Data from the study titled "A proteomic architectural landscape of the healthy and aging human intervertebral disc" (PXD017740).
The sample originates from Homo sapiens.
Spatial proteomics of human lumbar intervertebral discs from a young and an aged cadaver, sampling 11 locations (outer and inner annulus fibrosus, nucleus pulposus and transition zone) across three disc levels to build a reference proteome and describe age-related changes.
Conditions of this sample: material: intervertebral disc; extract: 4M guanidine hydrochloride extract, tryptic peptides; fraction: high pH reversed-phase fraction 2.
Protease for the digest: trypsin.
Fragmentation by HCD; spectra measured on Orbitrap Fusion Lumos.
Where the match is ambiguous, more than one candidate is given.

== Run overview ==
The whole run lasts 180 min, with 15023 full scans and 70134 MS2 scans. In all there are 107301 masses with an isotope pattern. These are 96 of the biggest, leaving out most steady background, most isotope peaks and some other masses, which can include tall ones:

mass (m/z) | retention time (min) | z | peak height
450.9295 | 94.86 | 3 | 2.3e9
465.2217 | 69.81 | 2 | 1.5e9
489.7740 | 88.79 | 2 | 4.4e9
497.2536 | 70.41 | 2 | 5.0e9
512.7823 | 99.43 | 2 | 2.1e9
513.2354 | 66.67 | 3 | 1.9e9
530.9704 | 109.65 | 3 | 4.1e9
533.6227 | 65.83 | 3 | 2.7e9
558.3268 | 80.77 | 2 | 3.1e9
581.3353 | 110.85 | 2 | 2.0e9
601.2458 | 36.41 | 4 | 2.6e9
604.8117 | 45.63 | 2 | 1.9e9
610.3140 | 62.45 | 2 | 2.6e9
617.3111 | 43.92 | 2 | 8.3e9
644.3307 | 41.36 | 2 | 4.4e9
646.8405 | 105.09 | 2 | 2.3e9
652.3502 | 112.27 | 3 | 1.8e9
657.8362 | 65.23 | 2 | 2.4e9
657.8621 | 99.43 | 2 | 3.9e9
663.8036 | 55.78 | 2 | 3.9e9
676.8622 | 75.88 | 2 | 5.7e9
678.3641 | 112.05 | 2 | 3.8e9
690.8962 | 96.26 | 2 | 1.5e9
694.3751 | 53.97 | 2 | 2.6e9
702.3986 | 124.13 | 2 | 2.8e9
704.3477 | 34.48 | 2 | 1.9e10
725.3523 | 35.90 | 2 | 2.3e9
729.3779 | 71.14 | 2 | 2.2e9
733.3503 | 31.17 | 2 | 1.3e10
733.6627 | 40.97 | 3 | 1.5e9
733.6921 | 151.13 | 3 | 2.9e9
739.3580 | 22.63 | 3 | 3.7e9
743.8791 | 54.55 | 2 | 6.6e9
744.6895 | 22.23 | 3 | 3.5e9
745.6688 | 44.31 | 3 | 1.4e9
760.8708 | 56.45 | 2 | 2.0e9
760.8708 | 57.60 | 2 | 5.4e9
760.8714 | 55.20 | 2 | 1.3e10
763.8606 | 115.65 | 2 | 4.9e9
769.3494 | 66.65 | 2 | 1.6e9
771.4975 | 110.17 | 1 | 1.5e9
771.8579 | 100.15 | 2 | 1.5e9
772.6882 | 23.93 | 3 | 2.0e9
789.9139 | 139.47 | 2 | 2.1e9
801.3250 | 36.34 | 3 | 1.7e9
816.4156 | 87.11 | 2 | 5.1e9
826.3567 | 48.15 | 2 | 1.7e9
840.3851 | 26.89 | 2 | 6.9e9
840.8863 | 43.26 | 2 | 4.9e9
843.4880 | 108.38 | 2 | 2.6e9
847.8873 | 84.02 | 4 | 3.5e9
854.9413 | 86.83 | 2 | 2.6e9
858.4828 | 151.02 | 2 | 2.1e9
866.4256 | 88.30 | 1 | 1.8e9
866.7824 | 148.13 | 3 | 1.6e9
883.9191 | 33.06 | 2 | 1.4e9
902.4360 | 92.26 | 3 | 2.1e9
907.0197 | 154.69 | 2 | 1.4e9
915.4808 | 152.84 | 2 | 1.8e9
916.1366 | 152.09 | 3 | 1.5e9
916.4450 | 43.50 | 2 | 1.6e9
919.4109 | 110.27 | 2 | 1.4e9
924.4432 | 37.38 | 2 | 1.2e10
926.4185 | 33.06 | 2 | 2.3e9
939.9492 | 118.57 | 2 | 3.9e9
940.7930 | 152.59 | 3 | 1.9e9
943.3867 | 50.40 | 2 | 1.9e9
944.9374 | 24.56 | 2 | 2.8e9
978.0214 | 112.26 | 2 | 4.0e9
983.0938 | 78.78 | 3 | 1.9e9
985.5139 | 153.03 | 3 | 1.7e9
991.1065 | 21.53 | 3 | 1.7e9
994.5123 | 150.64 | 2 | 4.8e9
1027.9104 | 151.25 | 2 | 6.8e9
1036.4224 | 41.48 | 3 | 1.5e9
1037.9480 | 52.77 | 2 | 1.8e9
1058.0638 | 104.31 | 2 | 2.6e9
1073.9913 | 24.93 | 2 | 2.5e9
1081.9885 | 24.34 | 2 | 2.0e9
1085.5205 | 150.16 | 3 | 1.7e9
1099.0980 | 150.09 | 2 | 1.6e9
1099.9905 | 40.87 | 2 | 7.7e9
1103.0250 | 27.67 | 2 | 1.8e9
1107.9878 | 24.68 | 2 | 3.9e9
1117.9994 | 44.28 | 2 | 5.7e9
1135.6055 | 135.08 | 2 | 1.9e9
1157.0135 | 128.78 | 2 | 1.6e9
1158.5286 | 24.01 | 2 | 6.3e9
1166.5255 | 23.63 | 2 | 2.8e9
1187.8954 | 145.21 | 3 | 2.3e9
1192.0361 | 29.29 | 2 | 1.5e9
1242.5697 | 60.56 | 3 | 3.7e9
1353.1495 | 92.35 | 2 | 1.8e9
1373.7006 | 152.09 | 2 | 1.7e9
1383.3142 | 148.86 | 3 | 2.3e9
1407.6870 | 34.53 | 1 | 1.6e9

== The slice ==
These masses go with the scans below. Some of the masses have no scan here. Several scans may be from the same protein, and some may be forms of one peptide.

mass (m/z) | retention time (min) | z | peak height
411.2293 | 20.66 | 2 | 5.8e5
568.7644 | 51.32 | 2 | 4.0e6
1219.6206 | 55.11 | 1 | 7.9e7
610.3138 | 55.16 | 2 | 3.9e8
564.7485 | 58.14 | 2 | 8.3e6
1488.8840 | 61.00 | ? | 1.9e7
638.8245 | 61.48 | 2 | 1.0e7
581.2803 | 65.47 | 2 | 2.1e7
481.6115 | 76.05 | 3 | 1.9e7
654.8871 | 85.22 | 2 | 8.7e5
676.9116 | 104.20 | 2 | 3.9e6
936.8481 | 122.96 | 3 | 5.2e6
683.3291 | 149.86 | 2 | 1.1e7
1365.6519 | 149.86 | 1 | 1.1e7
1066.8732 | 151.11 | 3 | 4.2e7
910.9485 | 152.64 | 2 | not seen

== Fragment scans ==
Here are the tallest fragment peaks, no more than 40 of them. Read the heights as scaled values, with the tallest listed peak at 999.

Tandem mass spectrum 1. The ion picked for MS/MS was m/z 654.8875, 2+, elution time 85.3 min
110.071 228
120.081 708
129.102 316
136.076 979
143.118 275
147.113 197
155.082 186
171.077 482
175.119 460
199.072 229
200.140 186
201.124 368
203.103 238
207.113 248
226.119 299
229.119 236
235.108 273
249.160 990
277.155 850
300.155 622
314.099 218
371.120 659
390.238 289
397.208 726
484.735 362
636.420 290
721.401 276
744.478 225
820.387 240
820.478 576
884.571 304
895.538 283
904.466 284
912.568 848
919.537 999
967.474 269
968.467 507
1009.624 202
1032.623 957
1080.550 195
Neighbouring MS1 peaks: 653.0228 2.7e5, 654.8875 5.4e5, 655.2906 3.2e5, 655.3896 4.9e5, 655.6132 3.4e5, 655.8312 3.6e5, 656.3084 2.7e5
Explained peaks: 136.076 = immonium Y, 203.103 = y2, 249.160 = a2, 277.155 = b2, 300.155 = y3, 390.238 = b3, 397.208 = y4, 721.401 = y7, 744.478 = b6, 884.571 = a8, 895.538 = b8-NH3, 912.568 = b8, 919.537 = y9, 1009.624 = b9, 1032.623 = y10
Candidate peptides:
- YLIVVRPAPPPS, probability 99%
Source protein: Target of Nesh-SH3 (ABI3BP, Q7Z7G0)

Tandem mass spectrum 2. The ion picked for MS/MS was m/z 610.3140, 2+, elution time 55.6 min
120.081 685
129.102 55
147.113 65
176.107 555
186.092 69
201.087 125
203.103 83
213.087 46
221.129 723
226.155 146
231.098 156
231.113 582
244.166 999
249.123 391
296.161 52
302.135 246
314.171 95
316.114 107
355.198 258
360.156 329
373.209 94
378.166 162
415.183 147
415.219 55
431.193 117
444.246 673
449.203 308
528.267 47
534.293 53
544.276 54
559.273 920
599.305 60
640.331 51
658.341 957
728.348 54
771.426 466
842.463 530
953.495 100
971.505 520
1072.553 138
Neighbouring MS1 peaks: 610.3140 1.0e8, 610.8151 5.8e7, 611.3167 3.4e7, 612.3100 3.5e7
Explained peaks: 120.081 = immonium F, 129.102 = y1-H2O, 147.113 = y1, 201.087 = internal-EA, 203.103 = internal-TE-CO, 213.087 = internal-TE-H2O, 221.129 = a2, 226.155 = y2-H2O, 231.098 = internal-TE, 231.113 = b2-H2O, 244.166 = y2, 249.123 = b2, 296.161 = internal-EAI-H2O, 302.135 = internal-TEA, 314.171 = internal-EAI, 316.114 = internal-DAE, 355.198 = y3-H2O, 360.156 = b3-H2O, 373.209 = y3, 378.166 = b3, 415.183 = internal-VDAE, 415.219 = internal-TEAI, 431.193 = b4-H2O, 444.246 = y4, 449.203 = b4, 528.267 = y10-NH3^2, 544.276 = b5-H2O, 559.273 = y5, 640.331 = y6-H2O, 658.341 = y6, 771.426 = y7, 842.463 = y8, 953.495 = y9-H2O, 971.505 = y9, 1072.553 = y10
Candidate peptides:
- FTEAIVDAEPK, probability 99%
Source protein: Target of Nesh-SH3 (ABI3BP, Q7Z7G0)

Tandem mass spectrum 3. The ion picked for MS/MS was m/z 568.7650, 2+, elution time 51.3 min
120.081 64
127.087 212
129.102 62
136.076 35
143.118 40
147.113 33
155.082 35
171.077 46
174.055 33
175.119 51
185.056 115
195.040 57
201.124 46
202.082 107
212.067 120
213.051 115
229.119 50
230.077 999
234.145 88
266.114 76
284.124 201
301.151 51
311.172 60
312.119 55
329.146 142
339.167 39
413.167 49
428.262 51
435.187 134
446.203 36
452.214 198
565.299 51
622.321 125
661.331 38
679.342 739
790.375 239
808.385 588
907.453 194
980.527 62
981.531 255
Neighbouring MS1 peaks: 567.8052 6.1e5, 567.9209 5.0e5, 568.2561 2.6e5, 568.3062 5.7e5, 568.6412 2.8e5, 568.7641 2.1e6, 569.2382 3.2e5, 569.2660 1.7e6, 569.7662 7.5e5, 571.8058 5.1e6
Explained peaks: 129.102 = y1-H2O, 147.113 = y1, 201.124 = internal-VE-CO, 202.082 = a2, 212.067 = b2-H2O, 213.051 = b2-NH3, 229.119 = internal-VE, 230.077 = b2, 234.145 = y2, 301.151 = a3, 312.119 = b3-NH3, 329.146 = b3, 435.187 = y3-NH3, 446.203 = internal-GGIW(+31.99), 452.214 = y3, 565.299 = y4, 622.321 = y5, 661.331 = y6-H2O, 679.342 = y6, 790.375 = y7-H2O, 808.385 = y7, 907.453 = y8
Candidate peptides:
- DNVEGGIW(+31.99)SK, probability 90%
Source protein: Target of Nesh-SH3 (ABI3BP, Q7Z7G0)

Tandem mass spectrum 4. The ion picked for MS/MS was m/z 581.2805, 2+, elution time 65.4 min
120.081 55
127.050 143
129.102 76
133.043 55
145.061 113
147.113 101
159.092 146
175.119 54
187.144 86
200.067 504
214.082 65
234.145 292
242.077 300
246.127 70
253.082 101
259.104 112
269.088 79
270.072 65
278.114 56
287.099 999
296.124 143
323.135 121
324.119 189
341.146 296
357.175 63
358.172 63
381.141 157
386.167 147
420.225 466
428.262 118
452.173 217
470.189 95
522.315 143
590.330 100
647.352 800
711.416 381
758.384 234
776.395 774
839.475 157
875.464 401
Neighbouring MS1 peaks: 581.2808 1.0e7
Relative to scan 3, the neutral mass is about 25.03 Da heavier. Recurring here: scan 3's y1 and y2. Shifted by that mass: that scan's y4 to 590.330 (y5 here), y5 to 647.352 (y6 here).
Explained peaks: 129.102 = y1-H2O, 145.061 = a1, 147.113 = y1, 159.092 = immonium W, 234.145 = y2, 259.104 = a2, 269.088 = b2-H2O, 270.072 = b2-NH3, 287.099 = b2, 357.175 = internal-EGGI, 358.172 = a3, 386.167 = b3, 420.225 = y3, 590.330 = y5, 647.352 = y6, 758.384 = y7-H2O, 776.395 = y7, 875.464 = y8
Candidate peptides:
- (+57.02)-DNVEGGIWSK, probability 60%
- D(+57.02)NVEGGIWSK, probability 10%
Source protein: Target of Nesh-SH3 (ABI3BP, Q7Z7G0), if the peptide is right

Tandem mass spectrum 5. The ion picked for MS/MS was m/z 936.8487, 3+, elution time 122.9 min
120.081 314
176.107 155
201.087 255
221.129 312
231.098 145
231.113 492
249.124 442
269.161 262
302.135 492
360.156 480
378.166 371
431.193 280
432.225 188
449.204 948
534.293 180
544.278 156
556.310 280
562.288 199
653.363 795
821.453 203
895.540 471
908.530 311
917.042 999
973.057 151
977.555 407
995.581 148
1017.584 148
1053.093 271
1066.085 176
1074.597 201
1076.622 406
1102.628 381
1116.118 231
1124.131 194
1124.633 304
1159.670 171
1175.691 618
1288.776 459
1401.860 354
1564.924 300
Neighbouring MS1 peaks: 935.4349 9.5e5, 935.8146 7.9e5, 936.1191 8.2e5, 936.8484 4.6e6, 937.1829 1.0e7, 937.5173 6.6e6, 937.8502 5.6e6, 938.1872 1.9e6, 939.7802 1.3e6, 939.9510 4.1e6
Compared with scan 2, the neutral mass is about 1588.91 Da heavier. Recurring here: scan 2's b2, b3 and b4.
Explained peaks: 120.081 = immonium F, 201.087 = internal-EA, 221.129 = a2, 231.098 = internal-TE, 231.113 = b2-H2O, 249.124 = b2, 269.161 = internal-PK(+43.01), 302.135 = internal-TEA, 360.156 = b3-H2O, 378.166 = b3, 431.193 = b4-H2O, 432.225 = internal-PK(+43.01)Y, 449.204 = b4, 534.293 = a5, 544.278 = b5-H2O, 556.310 = y5, 562.288 = b5, 653.363 = y6, 821.453 = y8, 908.530 = y16-NH3^2, 917.042 = y16^2, 973.057 = y17-NH3^2, 977.555 = y9, 1066.085 = y19-NH3^2, 1074.597 = y19^2, 1076.622 = y10, 1124.131 = y20^2, 1124.633 = y20^2 isotope, 1175.691 = y11, 1288.776 = y12, 1401.860 = y13, 1564.924 = y14
Candidate peptides:
- FTEAIVDAEPK(+43.01)YLIVVRPAPPPSQK, probability 80%
Source protein: Target of Nesh-SH3 (ABI3BP, Q7Z7G0), if the peptide is right

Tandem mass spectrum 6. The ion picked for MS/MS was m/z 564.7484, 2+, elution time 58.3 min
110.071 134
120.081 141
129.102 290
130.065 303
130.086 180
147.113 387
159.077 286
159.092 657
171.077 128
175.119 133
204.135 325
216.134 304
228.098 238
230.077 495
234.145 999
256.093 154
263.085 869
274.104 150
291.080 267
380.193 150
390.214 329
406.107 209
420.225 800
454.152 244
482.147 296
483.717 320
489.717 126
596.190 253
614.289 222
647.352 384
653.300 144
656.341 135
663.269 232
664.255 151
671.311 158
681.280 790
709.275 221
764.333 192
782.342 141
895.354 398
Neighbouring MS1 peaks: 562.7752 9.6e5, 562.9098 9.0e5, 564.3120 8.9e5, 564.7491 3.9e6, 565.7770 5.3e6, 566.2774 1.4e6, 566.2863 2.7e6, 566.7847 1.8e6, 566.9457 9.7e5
Against scan 3, the neutral mass is about 8.03 Da lighter. The peaks in common include that scan's b2, y1 and y2.
Explained peaks: 129.102 = y1-H2O, 130.086 = y1-NH3, 147.113 = y1, 159.092 = immonium W, 216.134 = y2-H2O, 230.077 = b2, 234.145 = y2, 420.225 = y3, 454.152 = a4, 482.147 = b4, 596.190 = b6, 647.352 = y6, 681.280 = a7, 709.275 = b7, 782.342 = y7-H2O, 895.354 = b8
Candidate peptides:
- DNVEGGIWSK, carrying an aluminium ion in place of three protons (+23.958 Da) at an undetermined site, probability 90%
Source protein: Target of Nesh-SH3 (ABI3BP, Q7Z7G0)

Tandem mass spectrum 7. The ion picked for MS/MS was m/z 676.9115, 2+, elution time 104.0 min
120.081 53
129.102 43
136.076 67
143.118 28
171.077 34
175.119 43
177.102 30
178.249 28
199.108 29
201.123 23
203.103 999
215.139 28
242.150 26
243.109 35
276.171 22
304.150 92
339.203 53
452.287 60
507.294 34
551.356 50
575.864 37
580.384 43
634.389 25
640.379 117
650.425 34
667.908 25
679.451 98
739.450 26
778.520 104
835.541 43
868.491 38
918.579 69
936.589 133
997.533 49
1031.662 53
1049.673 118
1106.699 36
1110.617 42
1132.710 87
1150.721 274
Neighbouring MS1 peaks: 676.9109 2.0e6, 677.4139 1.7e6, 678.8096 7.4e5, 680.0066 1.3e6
Explained peaks: 199.108 = internal-TP, 203.103 = y2, 215.139 = internal-TL, 242.150 = internal-LQ, 304.150 = y3, 339.203 = internal-PLQ, 452.287 = internal-PLQL, 551.356 = internal-PLQLV, 575.864 = b11^2, 580.384 = b5, 650.425 = internal-PLQLVV, 667.908 = precursor-H2O^2, 679.451 = b6, 778.520 = b7, 835.541 = b8, 918.579 = b9-H2O, 936.589 = b9, 1031.662 = b10-H2O, 1049.673 = b10, 1132.710 = b11-H2O, 1150.721 = b11
Candidate peptides:
- KPLQLVVGTLTPS, probability 99%
Source protein: Target of Nesh-SH3 (ABI3BP, Q7Z7G0)

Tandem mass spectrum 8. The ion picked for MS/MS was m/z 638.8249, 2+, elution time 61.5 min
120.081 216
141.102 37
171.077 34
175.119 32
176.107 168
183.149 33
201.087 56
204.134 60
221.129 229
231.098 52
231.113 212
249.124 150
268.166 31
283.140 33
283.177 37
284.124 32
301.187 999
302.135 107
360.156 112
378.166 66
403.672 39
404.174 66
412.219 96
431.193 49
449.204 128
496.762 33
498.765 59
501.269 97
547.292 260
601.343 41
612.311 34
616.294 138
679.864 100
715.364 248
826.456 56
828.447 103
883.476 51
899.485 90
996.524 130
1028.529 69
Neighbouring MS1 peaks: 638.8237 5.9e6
Explained peaks: no ion series assigned
Candidate peptides: unidentified

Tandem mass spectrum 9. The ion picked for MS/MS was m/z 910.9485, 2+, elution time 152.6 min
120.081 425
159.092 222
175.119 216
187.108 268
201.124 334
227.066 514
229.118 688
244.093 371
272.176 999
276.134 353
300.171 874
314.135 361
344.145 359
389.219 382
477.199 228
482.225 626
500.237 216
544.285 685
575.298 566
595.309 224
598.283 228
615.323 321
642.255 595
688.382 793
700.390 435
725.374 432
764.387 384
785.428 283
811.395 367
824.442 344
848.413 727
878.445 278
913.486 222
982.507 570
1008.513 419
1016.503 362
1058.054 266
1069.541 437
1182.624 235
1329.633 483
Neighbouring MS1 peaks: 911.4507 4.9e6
Explained peaks: 120.081 = immonium F, 159.092 = immonium W, 244.093 = y2-H2O, 272.176 = a2, 300.171 = b2, 344.145 = y3-NH3, 389.219 = internal-IFQ, 500.237 = internal-PATET, 575.298 = b4, 688.382 = b5, 848.413 = b6, 1016.503 = b8, 1329.633 = b11-H2O
Candidate peptides:
- WIFQIC(+57.02)PATETIVEN, probability 70%
Source protein: Target of Nesh-SH3 (ABI3BP, Q7Z7G0), if the peptide is right

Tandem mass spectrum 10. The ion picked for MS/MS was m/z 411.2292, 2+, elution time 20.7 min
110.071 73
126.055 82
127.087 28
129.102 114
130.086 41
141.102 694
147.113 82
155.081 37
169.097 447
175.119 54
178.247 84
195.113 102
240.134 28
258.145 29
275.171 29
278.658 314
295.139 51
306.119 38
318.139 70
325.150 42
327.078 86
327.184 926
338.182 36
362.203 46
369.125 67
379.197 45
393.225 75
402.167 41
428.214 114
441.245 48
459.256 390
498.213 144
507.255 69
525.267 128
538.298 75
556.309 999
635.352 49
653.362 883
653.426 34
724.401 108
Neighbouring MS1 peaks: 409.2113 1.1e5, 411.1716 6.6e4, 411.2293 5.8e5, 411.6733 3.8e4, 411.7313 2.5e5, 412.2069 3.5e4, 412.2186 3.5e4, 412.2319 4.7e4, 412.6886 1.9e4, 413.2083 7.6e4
Explained peaks: 129.102 = y1-H2O, 130.086 = y1-NH3, 141.102 = a2, 147.113 = y1, 169.097 = b2, 195.113 = internal-PP, 258.145 = y2-NH3, 275.171 = y2, 278.658 = y5^2, 327.184 = y6^2, 362.203 = y3, 379.197 = internal-PPPS, 441.245 = y4-H2O, 459.256 = y4, 507.255 = internal-PPPSQ, 538.298 = y5-H2O, 556.309 = y5, 635.352 = y6-H2O, 653.362 = y6, 724.401 = y7
Candidate peptides:
- PAPPPSQK, probability 99%
Source protein: Target of Nesh-SH3 (ABI3BP, Q7Z7G0)

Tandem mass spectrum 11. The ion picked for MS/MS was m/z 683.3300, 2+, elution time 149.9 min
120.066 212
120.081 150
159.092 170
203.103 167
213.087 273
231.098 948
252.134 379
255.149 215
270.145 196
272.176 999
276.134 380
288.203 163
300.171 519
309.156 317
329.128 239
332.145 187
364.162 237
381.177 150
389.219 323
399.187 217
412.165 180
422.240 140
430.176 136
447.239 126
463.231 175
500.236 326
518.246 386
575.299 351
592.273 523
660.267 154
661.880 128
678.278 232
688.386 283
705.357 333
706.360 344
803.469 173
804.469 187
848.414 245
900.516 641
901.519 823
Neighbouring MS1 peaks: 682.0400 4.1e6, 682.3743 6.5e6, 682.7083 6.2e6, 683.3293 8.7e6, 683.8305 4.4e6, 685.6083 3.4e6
Explained peaks: 120.066 = y1, 120.081 = immonium F, 159.092 = immonium W, 231.098 = y2-H2O, 252.134 = internal-PAT-H2O, 270.145 = internal-PAT, 272.176 = a2, 276.134 = internal-FQ, 300.171 = b2, 329.128 = internal-C(+57.02)PA, 332.145 = y3-H2O, 389.219 = internal-IFQ, 399.187 = internal-PATE, 430.176 = internal-C(+57.02)PAT, 447.239 = b3, 500.236 = y5-H2O, 518.246 = y5, 575.299 = b4, 660.267 = y6-H2O, 678.278 = y6, 688.386 = b5, 848.414 = b6
Candidate peptides:
- WIFQIC(+57.02)PATET, probability 99%
Source protein: Target of Nesh-SH3 (ABI3BP, Q7Z7G0)

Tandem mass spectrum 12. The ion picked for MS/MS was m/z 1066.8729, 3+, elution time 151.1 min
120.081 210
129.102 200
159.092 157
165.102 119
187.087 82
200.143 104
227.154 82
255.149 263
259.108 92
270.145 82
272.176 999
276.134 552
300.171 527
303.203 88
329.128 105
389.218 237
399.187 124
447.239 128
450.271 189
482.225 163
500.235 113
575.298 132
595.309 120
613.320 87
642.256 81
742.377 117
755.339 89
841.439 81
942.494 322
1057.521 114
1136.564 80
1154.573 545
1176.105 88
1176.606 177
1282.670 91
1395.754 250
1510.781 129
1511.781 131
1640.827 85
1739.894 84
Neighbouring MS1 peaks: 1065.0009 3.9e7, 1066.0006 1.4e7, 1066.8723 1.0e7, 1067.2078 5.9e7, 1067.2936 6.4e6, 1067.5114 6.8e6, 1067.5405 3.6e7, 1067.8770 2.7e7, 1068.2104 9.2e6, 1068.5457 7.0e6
Relative to scan 11, the neutral mass is about 1832.95 Da heavier. The peaks in common include that scan's b2, b3 and b4.
Explained peaks: 120.081 = immonium F, 129.102 = y1-H2O, 159.092 = immonium W, 270.145 = internal-PAT, 272.176 = a2, 276.134 = internal-FQ, 300.171 = b2, 303.203 = y3, 329.128 = internal-C(+57.02)PA, 389.218 = internal-IFQ, 399.187 = internal-PATE, 447.239 = b3, 450.271 = y4, 500.235 = internal-PATET, 575.298 = b4, 613.320 = internal-PATETI, 742.377 = y6, 841.439 = y7, 942.494 = y8, 1057.521 = y9, 1136.564 = y10-H2O, 1154.573 = y10, 1176.105 = y21^2, 1176.606 = y21^2 isotope, 1282.670 = y11, 1395.754 = y12, 1510.781 = y13, 1511.781 = y13 isotope
Candidate peptides:
- WIFQIC(+57.02)PATETIVEN(+0.98)LKPN(+0.98)TVYEFGVK, probability 98%
Source protein: Target of Nesh-SH3 (ABI3BP, Q7Z7G0)

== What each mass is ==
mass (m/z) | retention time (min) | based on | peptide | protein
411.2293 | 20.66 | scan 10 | PAPPPSQK | ABI3BP
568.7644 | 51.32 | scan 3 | DNVEGGIW(+31.99)SK | ABI3BP
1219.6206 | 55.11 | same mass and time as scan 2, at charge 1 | FTEAIVDAEPK | ABI3BP
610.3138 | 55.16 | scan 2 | FTEAIVDAEPK | ABI3BP
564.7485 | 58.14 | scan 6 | DNVEGGIWSK, carrying an aluminium ion in place of three protons (+23.958 Da) at an undetermined site | ABI3BP
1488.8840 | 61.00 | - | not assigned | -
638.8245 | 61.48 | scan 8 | not assigned | -
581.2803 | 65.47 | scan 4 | (+57.02)-DNVEGGIWSK (uncertain) | ABI3BP, if the peptide is right
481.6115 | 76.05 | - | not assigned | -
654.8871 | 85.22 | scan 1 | YLIVVRPAPPPS | ABI3BP
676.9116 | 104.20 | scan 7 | KPLQLVVGTLTPS | ABI3BP
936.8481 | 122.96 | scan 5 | FTEAIVDAEPK(+43.01)YLIVVRPAPPPSQK (uncertain) | ABI3BP, if the peptide is right
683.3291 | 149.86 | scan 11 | WIFQIC(+57.02)PATET | ABI3BP
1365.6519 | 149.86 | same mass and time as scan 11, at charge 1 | WIFQIC(+57.02)PATET | ABI3BP
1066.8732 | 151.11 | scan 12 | WIFQIC(+57.02)PATETIVEN(+0.98)LKPN(+0.98)TVYEFGVK | ABI3BP
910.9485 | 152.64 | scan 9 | WIFQIC(+57.02)PATETIVEN (uncertain) | ABI3BP, if the peptide is right

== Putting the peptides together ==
- Scans 1, 2, 3, 6, 7, 10, 11 and 12: 7 peptides of Target of Nesh-SH3 (ABI3BP, Q7Z7G0). These scans cover residues 81-105, 116-128 and 169-205 of its 1068 residues. Scans 4, 5 and 9 may belong here too.